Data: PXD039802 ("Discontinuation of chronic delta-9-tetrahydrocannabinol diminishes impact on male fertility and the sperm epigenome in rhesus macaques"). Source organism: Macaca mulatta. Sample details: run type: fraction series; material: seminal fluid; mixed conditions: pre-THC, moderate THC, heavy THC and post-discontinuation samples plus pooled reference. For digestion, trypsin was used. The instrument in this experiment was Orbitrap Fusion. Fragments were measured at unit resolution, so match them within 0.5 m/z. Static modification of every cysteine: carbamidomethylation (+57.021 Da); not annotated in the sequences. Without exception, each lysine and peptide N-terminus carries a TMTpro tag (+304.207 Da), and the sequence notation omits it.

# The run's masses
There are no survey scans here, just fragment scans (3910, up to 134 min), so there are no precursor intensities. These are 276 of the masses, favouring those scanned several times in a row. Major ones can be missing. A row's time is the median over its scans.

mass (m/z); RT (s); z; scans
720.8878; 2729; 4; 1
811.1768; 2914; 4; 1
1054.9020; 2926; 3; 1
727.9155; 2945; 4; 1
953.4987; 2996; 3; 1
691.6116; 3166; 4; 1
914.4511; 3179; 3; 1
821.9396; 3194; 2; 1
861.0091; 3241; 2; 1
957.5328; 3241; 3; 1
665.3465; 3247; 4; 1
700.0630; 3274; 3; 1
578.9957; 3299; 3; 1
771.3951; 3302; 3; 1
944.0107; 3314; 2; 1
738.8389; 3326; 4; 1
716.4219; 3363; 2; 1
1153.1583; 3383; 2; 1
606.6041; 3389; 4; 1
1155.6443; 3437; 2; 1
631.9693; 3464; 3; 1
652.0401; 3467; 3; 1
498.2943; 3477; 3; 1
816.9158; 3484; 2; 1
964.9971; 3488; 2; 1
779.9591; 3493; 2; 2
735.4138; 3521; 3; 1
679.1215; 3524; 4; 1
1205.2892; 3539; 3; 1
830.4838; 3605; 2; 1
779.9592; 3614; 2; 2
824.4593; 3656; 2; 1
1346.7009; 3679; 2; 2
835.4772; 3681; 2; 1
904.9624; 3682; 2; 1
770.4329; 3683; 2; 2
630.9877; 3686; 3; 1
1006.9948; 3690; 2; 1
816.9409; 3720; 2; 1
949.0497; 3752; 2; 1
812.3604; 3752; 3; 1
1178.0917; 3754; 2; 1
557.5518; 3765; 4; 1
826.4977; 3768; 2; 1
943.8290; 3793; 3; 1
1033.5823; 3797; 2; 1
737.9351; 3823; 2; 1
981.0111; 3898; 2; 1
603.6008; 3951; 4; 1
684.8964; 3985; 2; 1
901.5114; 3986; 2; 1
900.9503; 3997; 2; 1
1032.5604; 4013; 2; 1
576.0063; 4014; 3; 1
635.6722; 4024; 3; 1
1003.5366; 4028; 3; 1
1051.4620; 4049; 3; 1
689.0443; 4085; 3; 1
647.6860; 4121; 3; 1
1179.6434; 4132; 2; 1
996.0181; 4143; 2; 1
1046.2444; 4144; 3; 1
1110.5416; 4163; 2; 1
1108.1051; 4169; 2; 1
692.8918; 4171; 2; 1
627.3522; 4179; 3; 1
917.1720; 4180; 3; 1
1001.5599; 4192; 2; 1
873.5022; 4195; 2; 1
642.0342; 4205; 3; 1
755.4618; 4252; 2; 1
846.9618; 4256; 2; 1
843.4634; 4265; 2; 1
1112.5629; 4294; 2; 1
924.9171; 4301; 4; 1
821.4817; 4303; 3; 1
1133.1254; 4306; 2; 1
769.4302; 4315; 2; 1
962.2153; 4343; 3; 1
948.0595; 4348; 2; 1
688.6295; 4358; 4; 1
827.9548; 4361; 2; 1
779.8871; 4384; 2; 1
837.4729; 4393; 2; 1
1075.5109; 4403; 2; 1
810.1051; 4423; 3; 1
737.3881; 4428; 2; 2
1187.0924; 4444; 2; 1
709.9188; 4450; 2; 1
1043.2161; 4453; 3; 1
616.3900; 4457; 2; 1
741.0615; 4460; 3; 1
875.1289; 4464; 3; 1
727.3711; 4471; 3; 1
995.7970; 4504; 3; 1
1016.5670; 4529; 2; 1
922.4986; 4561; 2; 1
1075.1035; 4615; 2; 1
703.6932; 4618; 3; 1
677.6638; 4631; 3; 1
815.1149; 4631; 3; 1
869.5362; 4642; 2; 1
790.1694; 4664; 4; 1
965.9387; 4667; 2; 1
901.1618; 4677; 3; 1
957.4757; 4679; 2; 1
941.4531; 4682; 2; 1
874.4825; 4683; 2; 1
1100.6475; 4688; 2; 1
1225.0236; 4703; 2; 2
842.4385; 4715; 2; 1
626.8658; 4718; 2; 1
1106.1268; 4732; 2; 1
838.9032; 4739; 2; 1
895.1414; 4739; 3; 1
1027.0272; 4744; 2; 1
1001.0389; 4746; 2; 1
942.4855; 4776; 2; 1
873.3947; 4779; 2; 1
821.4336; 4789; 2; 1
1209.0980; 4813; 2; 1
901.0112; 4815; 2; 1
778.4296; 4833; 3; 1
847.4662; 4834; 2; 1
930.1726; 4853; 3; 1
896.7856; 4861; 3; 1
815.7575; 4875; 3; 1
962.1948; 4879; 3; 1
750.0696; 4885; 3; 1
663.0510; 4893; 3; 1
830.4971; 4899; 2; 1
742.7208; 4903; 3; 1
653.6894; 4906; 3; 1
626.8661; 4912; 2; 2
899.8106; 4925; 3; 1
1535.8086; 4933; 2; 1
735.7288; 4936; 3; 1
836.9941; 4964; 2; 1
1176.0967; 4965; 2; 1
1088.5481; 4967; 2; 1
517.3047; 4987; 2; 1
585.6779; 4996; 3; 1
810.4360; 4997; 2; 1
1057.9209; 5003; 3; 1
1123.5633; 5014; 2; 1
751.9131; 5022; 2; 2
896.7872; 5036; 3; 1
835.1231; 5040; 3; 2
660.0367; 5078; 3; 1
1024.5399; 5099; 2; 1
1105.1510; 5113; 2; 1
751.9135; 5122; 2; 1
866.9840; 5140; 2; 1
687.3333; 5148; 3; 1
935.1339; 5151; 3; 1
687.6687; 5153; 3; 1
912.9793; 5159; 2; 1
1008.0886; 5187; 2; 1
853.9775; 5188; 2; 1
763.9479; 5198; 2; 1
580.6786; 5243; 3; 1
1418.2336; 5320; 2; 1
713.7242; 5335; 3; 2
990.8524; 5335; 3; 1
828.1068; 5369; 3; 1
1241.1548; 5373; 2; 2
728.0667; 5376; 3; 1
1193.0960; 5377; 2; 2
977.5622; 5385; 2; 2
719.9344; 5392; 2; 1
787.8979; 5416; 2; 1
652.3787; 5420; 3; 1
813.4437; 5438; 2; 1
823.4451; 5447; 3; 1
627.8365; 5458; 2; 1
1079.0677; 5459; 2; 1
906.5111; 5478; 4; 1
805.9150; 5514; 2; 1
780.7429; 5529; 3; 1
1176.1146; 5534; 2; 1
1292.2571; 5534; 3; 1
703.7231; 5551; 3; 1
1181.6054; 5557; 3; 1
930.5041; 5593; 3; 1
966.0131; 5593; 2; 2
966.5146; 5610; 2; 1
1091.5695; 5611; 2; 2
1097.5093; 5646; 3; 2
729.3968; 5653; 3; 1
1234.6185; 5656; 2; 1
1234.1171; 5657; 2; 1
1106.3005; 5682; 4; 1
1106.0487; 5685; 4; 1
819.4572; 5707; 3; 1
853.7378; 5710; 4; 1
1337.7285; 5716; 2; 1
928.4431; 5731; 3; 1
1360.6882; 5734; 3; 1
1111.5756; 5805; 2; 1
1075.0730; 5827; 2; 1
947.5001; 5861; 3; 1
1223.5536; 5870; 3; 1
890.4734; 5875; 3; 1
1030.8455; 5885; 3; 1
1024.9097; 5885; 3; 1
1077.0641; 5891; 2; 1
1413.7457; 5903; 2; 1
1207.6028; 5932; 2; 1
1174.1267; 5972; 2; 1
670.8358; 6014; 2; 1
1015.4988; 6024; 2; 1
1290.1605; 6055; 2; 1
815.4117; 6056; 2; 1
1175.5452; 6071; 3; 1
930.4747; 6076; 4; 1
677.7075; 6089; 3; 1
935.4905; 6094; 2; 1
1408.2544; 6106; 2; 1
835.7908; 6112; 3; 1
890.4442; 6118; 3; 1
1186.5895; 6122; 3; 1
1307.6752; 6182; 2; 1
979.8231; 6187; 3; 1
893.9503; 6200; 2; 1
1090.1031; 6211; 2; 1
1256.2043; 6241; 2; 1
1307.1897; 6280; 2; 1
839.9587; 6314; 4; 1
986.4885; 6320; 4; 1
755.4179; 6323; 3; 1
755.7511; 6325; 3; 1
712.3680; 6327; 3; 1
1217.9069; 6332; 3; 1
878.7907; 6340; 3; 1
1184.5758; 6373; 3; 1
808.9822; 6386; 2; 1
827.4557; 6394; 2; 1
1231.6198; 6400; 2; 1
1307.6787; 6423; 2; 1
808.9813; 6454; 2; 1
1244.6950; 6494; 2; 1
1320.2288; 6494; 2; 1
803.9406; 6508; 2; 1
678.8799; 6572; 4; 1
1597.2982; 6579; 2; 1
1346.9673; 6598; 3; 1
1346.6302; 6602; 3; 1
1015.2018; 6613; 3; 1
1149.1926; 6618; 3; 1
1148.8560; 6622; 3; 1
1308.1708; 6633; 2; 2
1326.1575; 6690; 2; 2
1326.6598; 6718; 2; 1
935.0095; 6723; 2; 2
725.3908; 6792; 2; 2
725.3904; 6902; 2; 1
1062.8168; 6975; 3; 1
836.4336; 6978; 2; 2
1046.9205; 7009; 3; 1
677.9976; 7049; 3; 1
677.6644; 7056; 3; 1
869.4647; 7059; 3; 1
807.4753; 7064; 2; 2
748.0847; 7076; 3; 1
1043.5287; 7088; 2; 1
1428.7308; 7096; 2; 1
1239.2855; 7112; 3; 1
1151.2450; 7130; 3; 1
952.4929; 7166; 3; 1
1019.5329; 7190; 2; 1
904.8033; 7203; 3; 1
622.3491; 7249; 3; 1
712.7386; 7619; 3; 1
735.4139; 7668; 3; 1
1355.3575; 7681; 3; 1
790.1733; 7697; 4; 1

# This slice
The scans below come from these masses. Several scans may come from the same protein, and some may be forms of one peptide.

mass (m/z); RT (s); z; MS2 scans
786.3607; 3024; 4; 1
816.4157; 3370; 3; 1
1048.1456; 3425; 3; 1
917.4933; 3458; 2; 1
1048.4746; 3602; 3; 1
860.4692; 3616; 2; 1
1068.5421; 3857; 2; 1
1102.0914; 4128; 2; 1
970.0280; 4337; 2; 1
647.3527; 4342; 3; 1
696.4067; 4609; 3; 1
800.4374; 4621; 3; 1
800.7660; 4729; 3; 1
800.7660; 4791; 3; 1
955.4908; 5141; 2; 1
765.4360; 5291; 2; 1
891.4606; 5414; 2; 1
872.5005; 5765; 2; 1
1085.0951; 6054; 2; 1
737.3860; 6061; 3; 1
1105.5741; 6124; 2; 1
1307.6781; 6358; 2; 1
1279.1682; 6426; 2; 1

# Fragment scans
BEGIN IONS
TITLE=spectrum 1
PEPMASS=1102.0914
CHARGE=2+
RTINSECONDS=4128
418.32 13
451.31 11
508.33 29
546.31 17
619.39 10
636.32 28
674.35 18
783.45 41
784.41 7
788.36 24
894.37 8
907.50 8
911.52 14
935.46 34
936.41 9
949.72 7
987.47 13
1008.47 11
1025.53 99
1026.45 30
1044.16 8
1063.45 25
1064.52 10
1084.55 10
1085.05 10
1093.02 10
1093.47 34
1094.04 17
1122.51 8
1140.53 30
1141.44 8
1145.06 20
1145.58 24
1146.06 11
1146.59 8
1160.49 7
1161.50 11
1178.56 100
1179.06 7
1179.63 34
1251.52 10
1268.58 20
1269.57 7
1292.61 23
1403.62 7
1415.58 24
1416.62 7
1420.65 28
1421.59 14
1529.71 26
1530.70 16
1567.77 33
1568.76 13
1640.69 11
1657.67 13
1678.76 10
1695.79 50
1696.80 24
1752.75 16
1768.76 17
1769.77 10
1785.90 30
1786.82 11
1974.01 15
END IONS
Top candidate: LQQNFQDNQFQGK (0.99)
Protein: Lipocalin 2 (LCN2, H9H4D4)
Ion assignments:
mz,ion
418.32,b1
451.31,y1
508.33,y2
546.31,b2
619.39,y3-NH3
636.32,y3
674.35,b3
783.45,y4
784.41,y4 isotope
788.36,b4
894.37,y5-NH3
907.50,a5
911.52,y5
935.46,b5
936.41,b5 isotope
1008.47,y6-NH3
1025.53,y6
1026.45,y6 isotope
1063.45,b6
1064.52,b6 isotope
1093.02,precursor-H2O^2+
1094.04,precursor-NH3^2+
1122.51,y7-H2O
1140.53,y7
1141.44,y7 isotope
1160.49,b7-H2O
1161.50,b7-NH3
1178.56,b7
1251.52,y8-NH3
1268.58,y8
1269.57,y8 isotope
1292.61,b8
1403.62,b9-NH3
1415.58,y9
1416.62,y9 isotope
1420.65,b9
1421.59,b9 isotope
1529.71,y10
1530.70,y10 isotope
1567.77,b10
1568.76,b10 isotope
1640.69,y11-NH3
1657.67,y11
1678.76,b11-NH3
1695.79,b11
1696.80,b11 isotope
1752.75,b12
1768.76,y12-NH3
1769.77,y12-NH3 isotope
1785.90,y12
1786.82,y12 isotope

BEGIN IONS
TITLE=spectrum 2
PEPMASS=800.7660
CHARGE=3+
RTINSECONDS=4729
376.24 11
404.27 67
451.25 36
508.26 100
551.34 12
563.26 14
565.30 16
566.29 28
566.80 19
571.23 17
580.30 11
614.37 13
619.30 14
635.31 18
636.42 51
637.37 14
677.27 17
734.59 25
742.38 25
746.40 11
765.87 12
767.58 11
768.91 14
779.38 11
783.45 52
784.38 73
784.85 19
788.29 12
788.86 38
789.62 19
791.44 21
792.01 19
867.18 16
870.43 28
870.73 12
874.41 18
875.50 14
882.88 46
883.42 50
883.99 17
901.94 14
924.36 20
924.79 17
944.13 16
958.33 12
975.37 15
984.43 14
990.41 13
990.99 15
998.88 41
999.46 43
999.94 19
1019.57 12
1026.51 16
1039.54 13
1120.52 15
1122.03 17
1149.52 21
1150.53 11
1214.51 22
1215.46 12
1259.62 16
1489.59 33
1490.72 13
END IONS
Against scan 1, this peptide measures about 197.11 Da heavier. Recurring here: scan 1's y1, y2, y3 and y4. Shifted by that mass: scan 1's b8 to 1489.59 (b10 here).
Top candidate: VPLQQNFQDN[Deamidated]QFQGK (0.70); alternatively VPLQQNFQDNQ[Deamidated]FQGK (0.15); alternatively VPLQQNFQDNQFQ[Deamidated]GK (0.10)
Localization is not certain.
Protein: Lipocalin 2 (LCN2, H9H4D4)
Ion assignments for the first candidate:
mz,ion
376.24,a1
404.27,b1
451.25,y1
508.26,y2
566.29,b7^2+
571.23,y7^2+
614.37,b3
619.30,y3-NH3
635.31,y8^2+
636.42,y3
637.37,y3 isotope
742.38,b4
765.87,y10^2+
783.45,y4
870.43,b5
883.42,b12^2+
975.37,b14^2+
984.43,b6
999.46,y14^2+
1026.51,y6
1259.62,b8
1489.59,b10
1490.72,b10 isotope

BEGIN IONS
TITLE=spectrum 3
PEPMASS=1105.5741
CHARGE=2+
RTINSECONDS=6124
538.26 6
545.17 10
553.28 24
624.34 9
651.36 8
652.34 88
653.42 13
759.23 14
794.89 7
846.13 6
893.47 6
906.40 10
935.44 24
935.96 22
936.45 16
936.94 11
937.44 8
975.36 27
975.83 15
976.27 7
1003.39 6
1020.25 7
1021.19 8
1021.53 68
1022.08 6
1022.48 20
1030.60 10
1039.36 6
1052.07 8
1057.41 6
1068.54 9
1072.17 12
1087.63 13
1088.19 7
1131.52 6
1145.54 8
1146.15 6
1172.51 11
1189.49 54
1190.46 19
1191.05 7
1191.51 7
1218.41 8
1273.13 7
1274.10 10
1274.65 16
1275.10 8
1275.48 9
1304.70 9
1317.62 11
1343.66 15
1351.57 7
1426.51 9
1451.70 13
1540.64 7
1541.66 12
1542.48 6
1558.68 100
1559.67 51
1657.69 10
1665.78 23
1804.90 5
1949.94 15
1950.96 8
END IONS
Top candidate: TFVPGSQPGEFTLGNIQN (0.99)
Protein: Lipocalin 2 (LCN2, H9H4D4)
Ion assignments:
mz,ion
545.17,y5
553.28,b2
624.34,a3
652.34,b3
653.42,b3 isotope
759.23,y7
893.47,b6
906.40,y8
1003.39,b7-H2O
1021.53,b7
1172.51,y11-NH3
1189.49,y11
1190.46,y11 isotope
1304.70,b10
1317.62,y12
1451.70,b11
1540.64,y15-H2O
1541.66,y15-NH3
1542.48,y15-NH3 isotope
1558.68,y15
1559.67,y15 isotope
1657.69,y16
1665.78,b13
1804.90,y17
1949.94,b16
1950.96,b16 isotope

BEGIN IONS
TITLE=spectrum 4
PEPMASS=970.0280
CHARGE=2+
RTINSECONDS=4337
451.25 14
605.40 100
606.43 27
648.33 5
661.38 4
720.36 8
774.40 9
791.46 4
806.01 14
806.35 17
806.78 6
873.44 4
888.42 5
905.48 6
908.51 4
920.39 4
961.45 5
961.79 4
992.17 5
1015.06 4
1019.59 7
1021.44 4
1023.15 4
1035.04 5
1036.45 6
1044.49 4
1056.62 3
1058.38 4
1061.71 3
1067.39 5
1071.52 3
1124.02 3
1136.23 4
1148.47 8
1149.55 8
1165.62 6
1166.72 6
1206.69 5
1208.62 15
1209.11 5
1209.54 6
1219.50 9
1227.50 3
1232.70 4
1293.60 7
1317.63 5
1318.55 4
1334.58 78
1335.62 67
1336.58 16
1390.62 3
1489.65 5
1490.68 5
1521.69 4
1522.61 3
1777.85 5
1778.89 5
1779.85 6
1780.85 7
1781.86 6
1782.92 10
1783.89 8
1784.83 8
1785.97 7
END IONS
Top candidate: IENLNMEADPGK (0.99)
Protein: Basigin (BSG, A0A5F8AUS2)
Ion assignments:
mz,ion
451.25,y1
605.40,y3
606.43,y3 isotope
661.38,b3
720.36,y4
774.40,b4
791.46,y5
888.42,b5
920.39,y6
1019.59,b6
1148.47,b7 or y8-NH3
1165.62,y8
1219.50,b8
1317.63,b9-NH3
1318.55,b9-NH3 isotope
1334.58,b9
1335.62,b9 isotope
1521.69,y11
1522.61,y11 isotope

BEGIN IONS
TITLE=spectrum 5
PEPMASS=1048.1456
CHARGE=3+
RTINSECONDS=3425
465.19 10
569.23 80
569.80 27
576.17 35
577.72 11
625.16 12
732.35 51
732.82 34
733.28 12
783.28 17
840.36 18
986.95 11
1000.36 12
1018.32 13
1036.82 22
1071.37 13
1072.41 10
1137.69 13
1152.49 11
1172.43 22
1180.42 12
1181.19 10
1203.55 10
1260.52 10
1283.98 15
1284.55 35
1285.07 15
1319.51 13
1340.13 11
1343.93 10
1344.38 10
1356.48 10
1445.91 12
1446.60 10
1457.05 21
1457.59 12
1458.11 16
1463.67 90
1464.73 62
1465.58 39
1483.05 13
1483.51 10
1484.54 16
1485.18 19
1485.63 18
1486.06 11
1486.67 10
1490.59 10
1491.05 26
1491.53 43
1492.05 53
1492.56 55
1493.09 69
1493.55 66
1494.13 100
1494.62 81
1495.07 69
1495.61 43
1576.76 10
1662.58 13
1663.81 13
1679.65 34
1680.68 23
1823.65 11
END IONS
Top candidate: CCSAGCATFCSLPNDKEGSCPR (0.99)
Protein: WAP four-disulfide core domain protein 2 (WFDC2, F7HII1)
Ion assignments:
mz,ion
465.19,b1
569.23,y7^2+
576.17,y5
625.16,b2
732.35,y10^2+
783.28,b4
840.36,b5 or b12^2+
1000.36,b6
1036.82,y15^2+
1071.37,b7
1072.41,b7 isotope
1137.69,y7
1152.49,y17^2+
1172.43,b8
1180.42,y18^2+
1284.55,b17^2+
1319.51,b9
1356.48,b19^2+
1446.60,y10-NH3
1463.67,y10
1464.73,y10 isotope
1484.54,b21^2+
1576.76,y11
1679.65,b12
1680.68,b12 isotope
1823.65,y13

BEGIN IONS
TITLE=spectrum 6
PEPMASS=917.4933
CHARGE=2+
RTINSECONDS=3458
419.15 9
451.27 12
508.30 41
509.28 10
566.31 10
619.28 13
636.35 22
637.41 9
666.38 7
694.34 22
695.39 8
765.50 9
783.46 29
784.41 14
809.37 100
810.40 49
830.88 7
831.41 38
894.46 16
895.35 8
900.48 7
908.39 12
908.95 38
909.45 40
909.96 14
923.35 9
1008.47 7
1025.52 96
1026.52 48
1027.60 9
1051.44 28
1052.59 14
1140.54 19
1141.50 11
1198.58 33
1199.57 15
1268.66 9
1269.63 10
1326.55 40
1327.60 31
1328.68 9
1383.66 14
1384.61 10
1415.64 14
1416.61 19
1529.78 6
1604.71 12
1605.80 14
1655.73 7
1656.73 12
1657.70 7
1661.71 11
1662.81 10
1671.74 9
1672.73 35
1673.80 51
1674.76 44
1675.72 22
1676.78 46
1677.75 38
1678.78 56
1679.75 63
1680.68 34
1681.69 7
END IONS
Against scan 1, the neutral mass is about 369.20 Da lighter. Shared peaks include scan 1's y1, y2, y3, y4, y6, y7, y8 and y9. Moved by the same mass: scan 1's b4 to 419.15 (b1 here), b5 to 566.31 (b2 here), b6 to 694.34 (b3 here), b7 to 809.37 (b4 here), b8 to 923.35 (b5 here).
Top candidate: NFQDNQFQGK (0.99)
Protein: Lipocalin 2 (LCN2, H9H4D4)
Ion assignments:
mz,ion
419.15,b1
451.27,y1
508.30,y2
509.28,y2 isotope
566.31,b2
619.28,y3-NH3
636.35,y3
637.41,y3 isotope
666.38,a3
694.34,b3
695.39,b3 isotope
765.50,y4-H2O
783.46,y4
784.41,y4 isotope
809.37,b4
810.40,b4 isotope
894.46,y5-NH3
895.35,y5-NH3 isotope
908.39,precursor-H2O^2+
909.45,precursor-NH3^2+
923.35,b5
1008.47,y6-NH3
1025.52,y6
1026.52,y6 isotope
1051.44,b6
1052.59,b6 isotope
1140.54,y7
1141.50,y7 isotope
1198.58,b7
1199.57,b7 isotope
1268.66,y8
1326.55,b8
1327.60,b8 isotope
1383.66,b9
1384.61,b9 isotope
1415.64,y9

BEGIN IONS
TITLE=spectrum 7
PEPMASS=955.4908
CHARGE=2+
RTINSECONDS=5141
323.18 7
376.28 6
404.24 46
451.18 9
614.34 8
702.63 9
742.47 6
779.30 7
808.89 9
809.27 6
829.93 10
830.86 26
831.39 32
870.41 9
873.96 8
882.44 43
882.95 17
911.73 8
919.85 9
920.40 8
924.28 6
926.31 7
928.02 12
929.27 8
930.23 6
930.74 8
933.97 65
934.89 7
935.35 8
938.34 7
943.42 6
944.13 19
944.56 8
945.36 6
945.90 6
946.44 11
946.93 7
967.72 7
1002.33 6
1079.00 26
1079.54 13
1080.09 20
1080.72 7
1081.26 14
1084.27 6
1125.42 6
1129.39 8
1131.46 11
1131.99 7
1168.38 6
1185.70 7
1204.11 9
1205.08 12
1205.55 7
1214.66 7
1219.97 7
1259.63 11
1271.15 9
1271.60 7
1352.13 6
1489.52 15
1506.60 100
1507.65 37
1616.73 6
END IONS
Top candidate: VPLQQNFQDNQFQ (0.99)
Protein: Lipocalin 2 (LCN2, H9H4D4)
Ion assignments:
mz,ion
376.28,a1
404.24,b1
614.34,b3
742.47,b4
779.30,y6
870.41,b5
926.31,y7
946.44,precursor-H2O^2+
1131.46,b7
1168.38,y9
1259.63,b8
1489.52,y12-NH3
1506.60,y12
1507.65,y12 isotope
1616.73,b11

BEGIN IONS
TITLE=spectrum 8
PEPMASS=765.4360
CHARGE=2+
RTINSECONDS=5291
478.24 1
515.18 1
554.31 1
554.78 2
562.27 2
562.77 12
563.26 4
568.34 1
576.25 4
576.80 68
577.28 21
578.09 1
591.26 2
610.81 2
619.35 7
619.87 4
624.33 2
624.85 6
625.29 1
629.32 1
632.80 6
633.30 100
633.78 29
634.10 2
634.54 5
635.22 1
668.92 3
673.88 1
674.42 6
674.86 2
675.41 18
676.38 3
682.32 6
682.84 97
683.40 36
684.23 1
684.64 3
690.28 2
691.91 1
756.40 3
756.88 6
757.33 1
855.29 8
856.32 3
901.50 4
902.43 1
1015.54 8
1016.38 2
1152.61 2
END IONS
Top candidate: SLGLPENHIVF (0.99)
Protein: Lipocalin 2 (LCN2, H9H4D4)
Ion assignments:
mz,ion
576.80,b8^2+
633.30,b9^2+
675.41,b4
676.38,b4 isotope
682.84,b10^2+
756.40,precursor-H2O^2+
855.29,y7
856.32,y7 isotope
901.50,b6
902.43,b6 isotope
1015.54,b7
1016.38,b7 isotope
1152.61,b8

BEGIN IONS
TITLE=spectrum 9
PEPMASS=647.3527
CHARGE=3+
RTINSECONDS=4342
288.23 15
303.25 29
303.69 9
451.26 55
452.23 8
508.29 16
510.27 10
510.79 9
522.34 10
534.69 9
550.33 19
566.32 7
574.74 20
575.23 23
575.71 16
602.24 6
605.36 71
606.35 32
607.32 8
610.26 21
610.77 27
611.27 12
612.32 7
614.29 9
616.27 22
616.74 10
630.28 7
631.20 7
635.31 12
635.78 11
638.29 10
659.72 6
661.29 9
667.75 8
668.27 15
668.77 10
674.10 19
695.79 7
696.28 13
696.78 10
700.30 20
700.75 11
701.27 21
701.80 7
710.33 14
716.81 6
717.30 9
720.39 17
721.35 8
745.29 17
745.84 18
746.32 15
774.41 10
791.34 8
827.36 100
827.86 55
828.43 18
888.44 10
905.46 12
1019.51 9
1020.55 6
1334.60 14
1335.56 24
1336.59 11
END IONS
Top candidate: IENLNMEADPGK at M+1 (0.95)
Protein: Basigin (BSG, A0A5F8AUS2)
Ion assignments:
mz,ion
303.25,y3^2+
451.26,y1
452.23,y1 isotope
508.29,y2
510.27,b6^2+
605.36,y3
606.35,y3 isotope
610.77,b8^2+
661.29,b3
668.27,b9^2+
696.78,y10^2+
716.81,b10^2+
720.39,y4
721.35,y4 isotope
745.29,b11^2+
774.41,b4
791.34,y5
888.44,b5
1019.51,b6
1020.55,b6 isotope
1334.60,b9

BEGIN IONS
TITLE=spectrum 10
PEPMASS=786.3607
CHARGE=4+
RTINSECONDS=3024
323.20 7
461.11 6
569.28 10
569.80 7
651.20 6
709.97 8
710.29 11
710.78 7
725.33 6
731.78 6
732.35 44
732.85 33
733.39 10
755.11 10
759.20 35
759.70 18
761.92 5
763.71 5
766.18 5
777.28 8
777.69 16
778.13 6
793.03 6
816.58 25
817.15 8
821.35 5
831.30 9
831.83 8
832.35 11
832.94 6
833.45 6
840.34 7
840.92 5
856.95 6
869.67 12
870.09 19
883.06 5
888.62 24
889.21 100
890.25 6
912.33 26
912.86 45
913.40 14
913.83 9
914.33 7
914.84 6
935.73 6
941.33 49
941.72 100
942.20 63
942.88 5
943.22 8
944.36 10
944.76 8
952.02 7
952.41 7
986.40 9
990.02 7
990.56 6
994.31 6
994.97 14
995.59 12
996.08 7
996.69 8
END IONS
Top candidate: CCSAGCATFCSLPNDKEGSCPR (0.90)
Protein: WAP four-disulfide core domain protein 2 (WFDC2, F7HII1)
Ion assignments:
mz,ion
569.28,y7^2+
732.35,y10^2+
831.30,b12-H2O^2+
832.35,y12^2+
889.21,b13^2+
912.86,y13^2+
986.40,y14^2+

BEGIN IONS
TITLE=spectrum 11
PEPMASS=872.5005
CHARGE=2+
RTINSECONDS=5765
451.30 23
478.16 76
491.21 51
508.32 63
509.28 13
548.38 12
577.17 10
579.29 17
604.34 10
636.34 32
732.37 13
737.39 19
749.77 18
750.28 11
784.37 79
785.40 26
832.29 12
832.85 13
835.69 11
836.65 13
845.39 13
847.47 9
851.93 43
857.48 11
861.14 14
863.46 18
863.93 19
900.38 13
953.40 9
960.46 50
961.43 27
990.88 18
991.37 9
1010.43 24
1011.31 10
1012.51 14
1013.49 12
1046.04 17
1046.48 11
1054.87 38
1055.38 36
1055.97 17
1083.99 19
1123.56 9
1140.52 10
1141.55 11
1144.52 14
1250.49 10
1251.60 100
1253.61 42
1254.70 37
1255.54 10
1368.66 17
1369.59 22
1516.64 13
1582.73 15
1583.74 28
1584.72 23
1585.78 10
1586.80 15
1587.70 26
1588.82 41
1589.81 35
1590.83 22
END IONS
Top candidate: ADIQLDALLSGAPR (0.99)
Protein: Basigin (BSG, A0A5F8AUS2)
Ion assignments:
mz,ion
491.21,b2
604.34,b3
732.37,b4
784.37,y8
785.40,y8 isotope
845.39,b5
863.46,precursor-H2O^2+
960.46,b6
961.43,b6 isotope
1012.51,y10
1123.56,y11-NH3
1140.52,y11
1144.52,b8
1253.61,y12
1254.70,y12 isotope
1368.66,y13

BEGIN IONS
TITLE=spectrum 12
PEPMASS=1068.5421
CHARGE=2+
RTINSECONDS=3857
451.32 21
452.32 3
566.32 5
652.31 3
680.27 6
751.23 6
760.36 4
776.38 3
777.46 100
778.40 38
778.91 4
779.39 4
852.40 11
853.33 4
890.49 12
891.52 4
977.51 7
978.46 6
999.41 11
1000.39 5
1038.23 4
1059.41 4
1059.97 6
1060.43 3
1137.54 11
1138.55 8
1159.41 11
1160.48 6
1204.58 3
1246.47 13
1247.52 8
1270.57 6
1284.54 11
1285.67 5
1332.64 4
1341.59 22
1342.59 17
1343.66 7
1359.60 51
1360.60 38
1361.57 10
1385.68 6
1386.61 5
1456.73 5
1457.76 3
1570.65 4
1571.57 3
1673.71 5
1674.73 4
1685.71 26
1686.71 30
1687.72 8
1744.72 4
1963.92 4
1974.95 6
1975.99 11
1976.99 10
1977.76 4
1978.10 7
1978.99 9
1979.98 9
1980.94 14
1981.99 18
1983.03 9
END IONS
Top candidate: SAGCATFCSLPNDK (0.99)
Protein: WAP four-disulfide core domain protein 2 (WFDC2, F7HII1)
Ion assignments:
mz,ion
451.32,y1
452.32,y1 isotope
566.32,y2
652.31,a4
751.23,b5
760.36,y4-NH3
777.46,y4
778.40,y4 isotope
852.40,b6
853.33,b6 isotope
890.49,y5
891.52,y5 isotope
977.51,y6
999.41,b7
1000.39,b7 isotope
1059.41,precursor-H2O^2+
1137.54,y7
1138.55,y7 isotope
1159.41,b8
1160.48,b8 isotope
1246.47,b9
1247.52,b9 isotope
1284.54,y8
1285.67,y8 isotope
1341.59,b10-H2O
1342.59,b10-H2O isotope
1359.60,b10
1360.60,b10 isotope
1385.68,y9
1386.61,y9 isotope
1570.65,b12
1571.57,b12 isotope
1673.71,y12
1674.73,y12 isotope
1685.71,b13
1686.71,b13 isotope
1744.72,y13

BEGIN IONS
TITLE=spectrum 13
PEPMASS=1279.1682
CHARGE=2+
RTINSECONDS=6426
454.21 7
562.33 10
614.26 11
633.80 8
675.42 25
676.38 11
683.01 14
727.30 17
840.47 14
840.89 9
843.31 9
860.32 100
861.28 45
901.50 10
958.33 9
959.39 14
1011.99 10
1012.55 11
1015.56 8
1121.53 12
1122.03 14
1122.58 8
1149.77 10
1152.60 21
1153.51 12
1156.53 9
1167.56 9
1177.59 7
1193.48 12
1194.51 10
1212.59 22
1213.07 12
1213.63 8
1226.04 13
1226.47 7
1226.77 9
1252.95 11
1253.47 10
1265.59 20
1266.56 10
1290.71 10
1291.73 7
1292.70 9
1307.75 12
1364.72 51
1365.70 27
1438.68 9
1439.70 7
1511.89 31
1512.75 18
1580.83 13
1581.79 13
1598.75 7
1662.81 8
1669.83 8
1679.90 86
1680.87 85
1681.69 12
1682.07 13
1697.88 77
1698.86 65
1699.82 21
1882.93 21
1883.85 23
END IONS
Against scan 8, this peptide measures about 1027.46 Da heavier. The peaks in common include scan 8's b4, b6, b7, b8 and b10^2+. Moved by the same mass: scan 8's y7 to 1882.93 (y16 here).
Top candidate: SLGLPENHIVFSVPIDQCID (0.99)
Protein: Lipocalin 2 (LCN2, H9H4D4)
Ion assignments:
mz,ion
562.33,b3
675.42,b4
676.38,b4 isotope
683.01,b10^2+
843.31,y7-NH3
860.32,y7
861.28,y7 isotope
901.50,b6
959.39,y8
1011.99,b16^2+
1015.56,b7
1152.60,b8
1153.51,b8 isotope
1193.48,y10
1194.51,y10 isotope
1212.59,b19^2+
1265.59,b9
1266.56,b9 isotope
1292.70,y11
1364.72,b10
1365.70,b10 isotope
1511.89,b11
1512.75,b11 isotope
1580.83,b12-H2O
1598.75,b12
1679.90,b13-H2O
1680.87,b13-H2O isotope
1697.88,b13
1698.86,b13 isotope
1882.93,y16
1883.85,y16 isotope

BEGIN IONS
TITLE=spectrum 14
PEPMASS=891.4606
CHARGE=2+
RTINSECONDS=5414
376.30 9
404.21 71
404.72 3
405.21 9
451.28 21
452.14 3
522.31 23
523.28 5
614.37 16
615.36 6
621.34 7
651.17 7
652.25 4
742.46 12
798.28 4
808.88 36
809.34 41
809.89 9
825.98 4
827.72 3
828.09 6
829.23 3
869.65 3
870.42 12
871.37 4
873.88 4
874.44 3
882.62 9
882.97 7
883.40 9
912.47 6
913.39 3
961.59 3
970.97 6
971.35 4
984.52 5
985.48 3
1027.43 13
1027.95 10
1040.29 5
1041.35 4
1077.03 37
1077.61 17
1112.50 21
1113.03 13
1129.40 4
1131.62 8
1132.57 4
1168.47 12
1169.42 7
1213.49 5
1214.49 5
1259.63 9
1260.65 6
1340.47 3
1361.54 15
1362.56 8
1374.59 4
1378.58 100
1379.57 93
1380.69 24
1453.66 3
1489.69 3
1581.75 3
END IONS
Against scan 7, this peptide measures about 128.06 Da lighter. Recurring here: scan 7's b1, b3, b4, b5, b7 and b8. Shifted by that mass: that scan's y6 to 651.17 (y5 here), y7 to 798.28 (y6 here), y9 to 1040.29 (y8 here), y12 to 1378.58 (y11 here).
Top candidate: VPLQQNFQDNQF (0.99)
Protein: Lipocalin 2 (LCN2, H9H4D4)
Ion assignments:
mz,ion
376.30,a1
404.21,b1
614.37,b3
615.36,b3 isotope
651.17,y5
652.25,y5 isotope
742.46,b4
798.28,y6
870.42,b5
871.37,b5 isotope
882.62,precursor-H2O^2+
883.40,precursor-NH3^2+
912.47,y7
913.39,y7 isotope
984.52,b6
985.48,b6 isotope
1040.29,y8
1041.35,y8 isotope
1131.62,b7
1132.57,b7 isotope
1168.47,y9
1169.42,y9 isotope
1259.63,b8
1260.65,b8 isotope
1361.54,y11-NH3
1362.56,y11-NH3 isotope
1374.59,b9
1378.58,y11
1379.57,y11 isotope

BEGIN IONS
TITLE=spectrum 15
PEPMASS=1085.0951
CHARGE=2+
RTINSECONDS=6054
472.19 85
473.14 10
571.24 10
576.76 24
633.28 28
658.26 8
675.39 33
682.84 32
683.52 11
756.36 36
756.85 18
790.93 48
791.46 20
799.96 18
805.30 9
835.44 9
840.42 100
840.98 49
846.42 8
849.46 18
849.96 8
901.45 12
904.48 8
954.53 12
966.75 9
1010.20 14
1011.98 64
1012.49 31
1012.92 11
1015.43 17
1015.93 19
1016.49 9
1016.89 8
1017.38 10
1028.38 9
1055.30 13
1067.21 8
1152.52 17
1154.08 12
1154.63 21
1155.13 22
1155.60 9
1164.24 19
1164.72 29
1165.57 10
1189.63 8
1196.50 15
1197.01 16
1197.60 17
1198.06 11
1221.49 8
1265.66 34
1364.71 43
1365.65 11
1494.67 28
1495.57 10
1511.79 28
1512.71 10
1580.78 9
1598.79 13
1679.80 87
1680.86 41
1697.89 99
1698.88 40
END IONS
Relative to scan 13, the neutral mass is about 388.15 Da lighter. Shared peaks include that scan's b8, b9, b10, b10^2+, b11, b12, b13 and b16^2+. Moved by the same mass: that scan's y7 to 472.19 (y4 here), y8 to 571.24 (y5 here), y10 to 805.30 (y7 here), y11 to 904.48 (y8 here), y16 to 1494.67 (y13 here).
Top candidate: SLGLPENHIVFSVPIDQ (0.99)
Protein: Lipocalin 2 (LCN2, H9H4D4)
Ion assignments:
mz,ion
472.19,y4
473.14,y4 isotope
571.24,y5
576.76,b8^2+
633.28,b9^2+
658.26,y6
675.39,b4
682.84,b10^2+
756.36,b11^2+
799.96,b12^2+
805.30,y7
849.46,b13^2+
901.45,b6
904.48,y8
954.53,b15^2+
1011.98,b16^2+
1015.43,b7
1017.38,y9
1152.52,b8
1154.63,y10
1265.66,b9
1364.71,b10
1365.65,b10 isotope
1494.67,y13
1495.57,y13 isotope
1511.79,b11
1512.71,b11 isotope
1580.78,b12-H2O
1598.79,b12
1679.80,b13-H2O
1680.86,b13-H2O isotope
1697.89,b13
1698.88,b13 isotope

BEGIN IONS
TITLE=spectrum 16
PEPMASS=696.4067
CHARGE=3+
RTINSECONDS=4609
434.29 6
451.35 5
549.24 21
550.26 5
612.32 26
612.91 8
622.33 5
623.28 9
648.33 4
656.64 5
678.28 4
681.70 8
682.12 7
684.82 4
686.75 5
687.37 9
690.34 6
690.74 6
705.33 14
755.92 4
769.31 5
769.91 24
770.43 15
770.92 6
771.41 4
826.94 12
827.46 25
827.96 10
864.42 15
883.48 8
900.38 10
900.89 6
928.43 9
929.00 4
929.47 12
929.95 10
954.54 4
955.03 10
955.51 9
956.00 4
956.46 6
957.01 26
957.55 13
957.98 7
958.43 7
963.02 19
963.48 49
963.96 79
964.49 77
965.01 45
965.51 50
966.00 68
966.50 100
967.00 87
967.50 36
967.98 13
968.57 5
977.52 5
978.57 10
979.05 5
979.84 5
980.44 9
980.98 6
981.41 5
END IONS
Top candidate: ELTSELKENFIR (0.90)
Protein: Lipocalin 2 (LCN2, H9H4D4)
Ion assignments:
mz,ion
434.29,b1
549.24,y4
550.26,y4 isotope
612.32,y7^2+
648.33,b3
678.28,y5
705.33,b7^2+
769.91,b8^2+
826.94,b9^2+
864.42,b5
900.38,b10^2+
957.01,b11^2+
977.52,b6

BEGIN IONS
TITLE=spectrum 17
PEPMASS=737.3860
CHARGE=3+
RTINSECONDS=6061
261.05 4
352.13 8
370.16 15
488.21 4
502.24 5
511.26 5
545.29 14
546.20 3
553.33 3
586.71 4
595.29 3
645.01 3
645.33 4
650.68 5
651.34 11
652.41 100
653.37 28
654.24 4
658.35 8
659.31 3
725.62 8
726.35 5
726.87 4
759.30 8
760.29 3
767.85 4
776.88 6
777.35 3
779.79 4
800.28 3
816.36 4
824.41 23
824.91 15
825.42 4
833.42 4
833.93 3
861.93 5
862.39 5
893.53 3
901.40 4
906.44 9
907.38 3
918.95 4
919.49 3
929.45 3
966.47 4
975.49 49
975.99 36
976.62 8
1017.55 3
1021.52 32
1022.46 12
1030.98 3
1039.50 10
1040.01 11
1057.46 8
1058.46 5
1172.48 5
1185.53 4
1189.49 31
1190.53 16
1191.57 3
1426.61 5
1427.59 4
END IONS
The same neutral mass as scan 3, in a different charge state. Recurring here: that scan's b2, b3, b6, b7, y5, y7, y8 and y11.
Top candidate: TFVPGSQPGEFTLGNIQN (0.99)
Protein: Lipocalin 2 (LCN2, H9H4D4)
Ion assignments:
mz,ion
261.05,y2
488.21,y4
545.29,y5
546.20,y5 isotope
553.33,b2
652.41,b3
653.37,b3 isotope
658.35,y6
659.31,y6 isotope
726.35,b11^2+
759.30,y7
760.29,y7 isotope
767.85,b12-H2O^2+
776.88,b12^2+
824.41,b13-H2O^2+
833.42,b13^2+
861.93,b14^2+
893.53,b6
906.44,y8
907.38,y8 isotope
918.95,b15^2+
966.47,b16-H2O^2+
975.49,b16^2+
1021.52,b7
1022.46,b7 isotope
1040.01,b17^2+
1189.49,y11
1190.53,y11 isotope

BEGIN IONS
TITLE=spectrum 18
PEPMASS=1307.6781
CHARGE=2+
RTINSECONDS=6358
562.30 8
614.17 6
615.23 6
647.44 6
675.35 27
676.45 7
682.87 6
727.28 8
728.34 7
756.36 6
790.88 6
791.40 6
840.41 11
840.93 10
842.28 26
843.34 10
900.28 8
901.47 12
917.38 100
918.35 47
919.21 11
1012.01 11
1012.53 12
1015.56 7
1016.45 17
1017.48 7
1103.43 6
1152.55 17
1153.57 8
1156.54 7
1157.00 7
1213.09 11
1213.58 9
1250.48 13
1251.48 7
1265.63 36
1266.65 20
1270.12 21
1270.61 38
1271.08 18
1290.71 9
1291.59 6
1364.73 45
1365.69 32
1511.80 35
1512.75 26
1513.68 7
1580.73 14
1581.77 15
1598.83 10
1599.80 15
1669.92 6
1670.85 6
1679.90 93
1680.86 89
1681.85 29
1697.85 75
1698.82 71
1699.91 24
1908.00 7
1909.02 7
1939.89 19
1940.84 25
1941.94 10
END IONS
Compared with scan 13, this peptide measures about 57.02 Da heavier. Recurring here: that scan's b8, b9, b10, b10^2+, b11, b12, b13 and b16^2+. Moved by the same mass: that scan's y7 to 917.38 (y8 here), y8 to 1016.45 (y9 here), y10 to 1250.48 (y11 here), y16 to 1939.89 (y17 here).
Top candidate: SLGLPENHIVFSVPIDQCIDG (0.99)
Protein: Lipocalin 2 (LCN2, H9H4D4)
Ion assignments:
mz,ion
562.30,b3
647.44,a4
675.35,b4
676.45,b4 isotope
682.87,b10^2+
756.36,b11^2+
900.28,y8-NH3
901.47,b6
917.38,y8
918.35,y8 isotope
1012.01,b16^2+
1015.56,b7
1016.45,y9
1017.48,y9 isotope
1103.43,y10
1152.55,b8
1153.57,b8 isotope
1250.48,y11
1251.48,y11 isotope
1265.63,b9
1266.65,b9 isotope
1270.61,b20^2+
1364.73,b10
1365.69,b10 isotope
1511.80,b11
1512.75,b11 isotope
1580.73,b12-H2O
1598.83,b12
1599.80,y14
1669.92,a13
1679.90,b13-H2O
1680.86,b13-H2O isotope
1697.85,b13
1698.82,b13 isotope
1908.00,b15
1909.02,b15 isotope
1939.89,y17
1940.84,y17 isotope

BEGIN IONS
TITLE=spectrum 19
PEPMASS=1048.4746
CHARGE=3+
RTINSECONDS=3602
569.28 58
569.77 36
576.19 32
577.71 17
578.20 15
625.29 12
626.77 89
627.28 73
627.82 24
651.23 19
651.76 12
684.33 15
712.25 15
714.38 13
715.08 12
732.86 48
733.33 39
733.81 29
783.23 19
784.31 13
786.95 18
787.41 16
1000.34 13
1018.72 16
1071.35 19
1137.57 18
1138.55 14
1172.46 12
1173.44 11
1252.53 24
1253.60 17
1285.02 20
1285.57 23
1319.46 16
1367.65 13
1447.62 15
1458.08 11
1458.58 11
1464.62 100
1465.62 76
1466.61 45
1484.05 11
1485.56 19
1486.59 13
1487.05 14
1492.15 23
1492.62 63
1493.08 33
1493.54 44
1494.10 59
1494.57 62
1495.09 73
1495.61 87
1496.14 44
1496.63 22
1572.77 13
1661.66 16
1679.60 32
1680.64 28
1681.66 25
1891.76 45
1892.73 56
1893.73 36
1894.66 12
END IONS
Relative to scan 5, this peptide measures about 0.99 Da heavier. The peaks in common include scan 5's b7, b8, b9, b12, b17^2+, y5, y7 and y7^2+.
Top candidate: CCSAGCATFCSLPN[Deamidated]DKEGSCPR (0.98)
Protein: WAP four-disulfide core domain protein 2 (WFDC2, F7HII1)
Ion assignments:
mz,ion
569.28,y7^2+
576.19,y5
625.29,b2
626.77,y8^2+
684.33,a3 or y9^2+
712.25,b3
732.86,y10^2+
783.23,b4
1000.34,b6
1071.35,b7
1137.57,y7
1138.55,y7 isotope
1172.46,b8
1173.44,b8 isotope
1252.53,y8
1253.60,y8 isotope
1285.02,b17^2+
1319.46,b9
1367.65,y9
1447.62,y10-NH3
1464.62,y10
1465.62,y10 isotope
1485.56,b21^2+
1661.66,b12-H2O
1679.60,b12
1680.64,b12 isotope
1891.76,b14
1892.73,b14 isotope

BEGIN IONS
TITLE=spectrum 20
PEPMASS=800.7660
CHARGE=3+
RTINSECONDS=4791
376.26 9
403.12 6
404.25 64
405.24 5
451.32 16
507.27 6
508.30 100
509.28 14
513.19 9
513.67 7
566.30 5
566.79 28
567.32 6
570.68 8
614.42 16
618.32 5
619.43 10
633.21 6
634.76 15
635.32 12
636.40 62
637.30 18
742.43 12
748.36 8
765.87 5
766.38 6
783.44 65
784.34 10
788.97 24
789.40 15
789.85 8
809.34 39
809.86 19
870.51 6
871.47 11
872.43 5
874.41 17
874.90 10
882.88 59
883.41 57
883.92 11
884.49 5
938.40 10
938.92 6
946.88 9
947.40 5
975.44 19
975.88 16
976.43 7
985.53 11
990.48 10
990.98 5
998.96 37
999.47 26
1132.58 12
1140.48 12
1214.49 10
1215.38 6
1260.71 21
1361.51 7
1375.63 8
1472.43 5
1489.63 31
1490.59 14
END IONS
Compared with scan 1, this peptide measures about 197.11 Da heavier. Shared peaks include scan 1's y1, y2, y3, y4 and y7. Moved by the same mass: scan 1's b4 to 985.53 (b6 here), b5 to 1132.58 (b7 here), b6 to 1260.71 (b8 here), b7 to 1375.63 (b9 here), b8 to 1489.63 (b10 here).
Top candidate: VPLQQN[Deamidated]FQDNQFQGK (0.75); alternatively VPLQQ[Deamidated]NFQDNQFQGK (0.20)
Localization is not certain.
Protein: Lipocalin 2 (LCN2, H9H4D4)
Ion assignments for the first candidate:
mz,ion
376.26,a1
404.25,b1
405.24,b1 isotope
451.32,y1
508.30,y2
509.28,y2 isotope
513.19,y6^2+
566.79,b7^2+
570.68,y7^2+
614.42,b3
618.32,y3-H2O
619.43,y3-NH3
634.76,y8^2+
636.40,y3
637.30,y3 isotope
742.43,b4
765.87,y10^2+
783.44,y4
784.34,y4 isotope
809.34,b11^2+
870.51,b5
874.41,b12-H2O^2+ or b12-NH3^2+
882.88,b12^2+
938.40,b13-H2O^2+ or b13-NH3^2+
946.88,b13^2+
975.44,b14^2+
985.53,b6
990.48,y14-NH3^2+ or y14-H2O^2+
998.96,y14^2+
1132.58,b7
1140.48,y7
1260.71,b8
1375.63,b9
1489.63,b10
1490.59,b10 isotope

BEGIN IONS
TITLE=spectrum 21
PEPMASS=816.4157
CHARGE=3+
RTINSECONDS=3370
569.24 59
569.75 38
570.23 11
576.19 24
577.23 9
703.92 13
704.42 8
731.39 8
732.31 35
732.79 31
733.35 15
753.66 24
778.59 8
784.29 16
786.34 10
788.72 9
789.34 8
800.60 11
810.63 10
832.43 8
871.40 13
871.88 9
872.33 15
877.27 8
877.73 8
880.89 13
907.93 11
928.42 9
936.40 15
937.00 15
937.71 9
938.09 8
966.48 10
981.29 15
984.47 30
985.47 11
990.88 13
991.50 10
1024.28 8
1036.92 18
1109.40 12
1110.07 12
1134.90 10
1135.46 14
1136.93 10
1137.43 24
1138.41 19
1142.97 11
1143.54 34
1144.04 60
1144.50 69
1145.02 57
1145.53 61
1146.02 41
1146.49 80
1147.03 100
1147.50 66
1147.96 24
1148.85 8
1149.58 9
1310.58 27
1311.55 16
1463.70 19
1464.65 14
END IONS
Against scan 10, this peptide measures about 695.19 Da lighter. Shared peaks include that scan's y7^2+, y10^2+ and y12^2+.
Top candidate: ATFCSLPNDKEGSCPR (0.99)
Protein: WAP four-disulfide core domain protein 2 (WFDC2, F7HII1)
Ion assignments:
mz,ion
569.24,y7^2+
576.19,y5
577.23,y5 isotope
732.31,y10^2+
784.29,b4
789.34,y11^2+
810.63,precursor-H2O^3+
832.43,y12^2+
871.40,b5
871.88,b10^2+
936.40,b11^2+
966.48,b6-H2O
984.47,b6
985.47,b6 isotope
1036.92,y15^2+
1136.93,b15^2+
1310.58,b9
1311.55,b9 isotope
1463.70,y10
1464.65,y10 isotope

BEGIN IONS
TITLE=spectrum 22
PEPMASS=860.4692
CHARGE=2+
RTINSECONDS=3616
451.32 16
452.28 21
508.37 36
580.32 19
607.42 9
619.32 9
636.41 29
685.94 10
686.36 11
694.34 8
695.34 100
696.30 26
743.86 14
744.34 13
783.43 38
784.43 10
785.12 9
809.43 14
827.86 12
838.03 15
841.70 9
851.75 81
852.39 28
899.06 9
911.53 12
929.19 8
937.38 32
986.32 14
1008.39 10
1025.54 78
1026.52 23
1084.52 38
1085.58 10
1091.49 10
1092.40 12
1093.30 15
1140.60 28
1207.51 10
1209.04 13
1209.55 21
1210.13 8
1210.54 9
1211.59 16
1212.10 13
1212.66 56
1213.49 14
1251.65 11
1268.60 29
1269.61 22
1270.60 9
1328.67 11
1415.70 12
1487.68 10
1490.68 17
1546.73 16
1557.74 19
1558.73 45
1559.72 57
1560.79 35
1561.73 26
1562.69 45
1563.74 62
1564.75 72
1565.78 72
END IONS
Compared with scan 6, this peptide measures about 114.05 Da lighter. The peaks in common include that scan's y1, y2, y3, y4, y6, y7 and y8. Shifted by that mass: scan 6's b2 to 452.28 (b1 here), b3 to 580.32 (b2 here), b4 to 695.34 (b3 here), b5 to 809.43 (b4 here), b6 to 937.38 (b5 here).
Top candidate: FQDNQFQGK (0.99)
Protein: Lipocalin 2 (LCN2, H9H4D4)
Ion assignments:
mz,ion
451.32,y1
452.28,b1
508.37,y2
580.32,b2
619.32,y3-NH3
636.41,y3
695.34,b3
696.30,b3 isotope
783.43,y4
784.43,y4 isotope
809.43,b4
851.75,precursor-H2O^2+
911.53,y5
937.38,b5
1025.54,y6
1026.52,y6 isotope
1084.52,b6
1085.58,b6 isotope
1140.60,y7
1212.66,b7
1213.49,b7 isotope
1251.65,y8-NH3 or b8-H2O
1268.60,y8

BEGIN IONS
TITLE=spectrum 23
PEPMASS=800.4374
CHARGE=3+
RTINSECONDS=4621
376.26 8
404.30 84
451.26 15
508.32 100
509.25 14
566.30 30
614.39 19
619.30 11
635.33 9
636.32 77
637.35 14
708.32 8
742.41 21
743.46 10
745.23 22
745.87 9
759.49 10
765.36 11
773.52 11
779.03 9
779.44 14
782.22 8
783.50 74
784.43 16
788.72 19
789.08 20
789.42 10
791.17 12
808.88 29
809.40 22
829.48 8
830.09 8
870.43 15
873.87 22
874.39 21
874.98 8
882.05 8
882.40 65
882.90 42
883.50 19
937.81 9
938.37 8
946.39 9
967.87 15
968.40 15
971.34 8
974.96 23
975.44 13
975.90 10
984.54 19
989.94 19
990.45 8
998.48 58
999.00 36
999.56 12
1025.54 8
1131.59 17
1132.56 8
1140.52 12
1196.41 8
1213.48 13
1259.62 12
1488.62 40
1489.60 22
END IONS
Compared with scan 1, the neutral mass is about 196.12 Da heavier. Recurring here: scan 1's y1, y2, y3, y4, y6 and y7. Shifted by that mass: that scan's b1 to 614.39 (b3 here), b2 to 742.41 (b4 here), b3 to 870.43 (b5 here), b4 to 984.54 (b6 here), b5 to 1131.59 (b7 here).
Top candidate: VPLQQNFQDNQFQGK (0.99)
Protein: Lipocalin 2 (LCN2, H9H4D4)
Ion assignments:
mz,ion
376.26,a1
404.30,b1
451.26,y1
508.32,y2
509.25,y2 isotope
566.30,b7^2+
614.39,b3
619.30,y3-NH3
635.33,y8^2+
636.32,y3
637.35,y3 isotope
708.32,y9^2+
742.41,b4
743.46,b4 isotope
765.36,y10^2+ or y4-H2O
783.50,y4
784.43,y4 isotope
808.88,b11^2+
829.48,y11^2+
870.43,b5
882.40,b12^2+
946.39,b13^2+
974.96,b14^2+
984.54,b6
998.48,y14^2+
1025.54,y6
1131.59,b7
1132.56,b7 isotope
1140.52,y7
1259.62,b8
1488.62,b10
1489.60,b10 isotope

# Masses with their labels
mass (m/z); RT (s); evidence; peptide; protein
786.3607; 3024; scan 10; CCSAGCATFCSLPNDKEGSCPR; WFDC2
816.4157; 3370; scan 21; ATFCSLPNDKEGSCPR; WFDC2
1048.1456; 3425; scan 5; CCSAGCATFCSLPNDKEGSCPR; WFDC2
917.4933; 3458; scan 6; NFQDNQFQGK; LCN2
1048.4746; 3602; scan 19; CCSAGCATFCSLPN[Deamidated]DKEGSCPR; WFDC2
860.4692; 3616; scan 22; FQDNQFQGK; LCN2
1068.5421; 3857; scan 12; SAGCATFCSLPNDK; WFDC2
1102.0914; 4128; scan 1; LQQNFQDNQFQGK; LCN2
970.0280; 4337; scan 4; IENLNMEADPGK; BSG
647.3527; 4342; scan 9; IENLNMEADPGK at M+1; BSG
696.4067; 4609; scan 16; ELTSELKENFIR; LCN2
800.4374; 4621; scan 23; VPLQQNFQDNQFQGK; LCN2
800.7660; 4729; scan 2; VPLQQNFQDN[Deamidated]QFQGK (site uncertain); LCN2
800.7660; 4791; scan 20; VPLQQN[Deamidated]FQDNQFQGK (site uncertain); LCN2
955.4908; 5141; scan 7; VPLQQNFQDNQFQ; LCN2
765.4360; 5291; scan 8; SLGLPENHIVF; LCN2
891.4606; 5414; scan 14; VPLQQNFQDNQF; LCN2
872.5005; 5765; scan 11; ADIQLDALLSGAPR; BSG
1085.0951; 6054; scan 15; SLGLPENHIVFSVPIDQ; LCN2
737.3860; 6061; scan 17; TFVPGSQPGEFTLGNIQN; LCN2
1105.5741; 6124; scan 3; TFVPGSQPGEFTLGNIQN; LCN2
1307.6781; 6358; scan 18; SLGLPENHIVFSVPIDQCIDG; LCN2
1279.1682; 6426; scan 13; SLGLPENHIVFSVPIDQCID; LCN2

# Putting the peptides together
- Scans 1, 2, 3, 6, 7, 8, 13, 14, 15, 16, 17, 18, 20, 22 and 23: 12 peptides of Lipocalin 2 (LCN2, H9H4D4). These scans cover residues 75-89, 141-158, 202-213 and 217-237 of its 237 residues.
- Scans 4, 9 and 11: 2 peptides of Basigin (BSG, A0A5F8AUS2). These scans cover residues 255-268 and 333-344 of its 588 residues.
- Scans 5, 10, 12, 19 and 21: 3 peptides of WAP four-disulfide core domain protein 2 (WFDC2, F7HII1). These scans cover residues 60-81 of its 123 residues.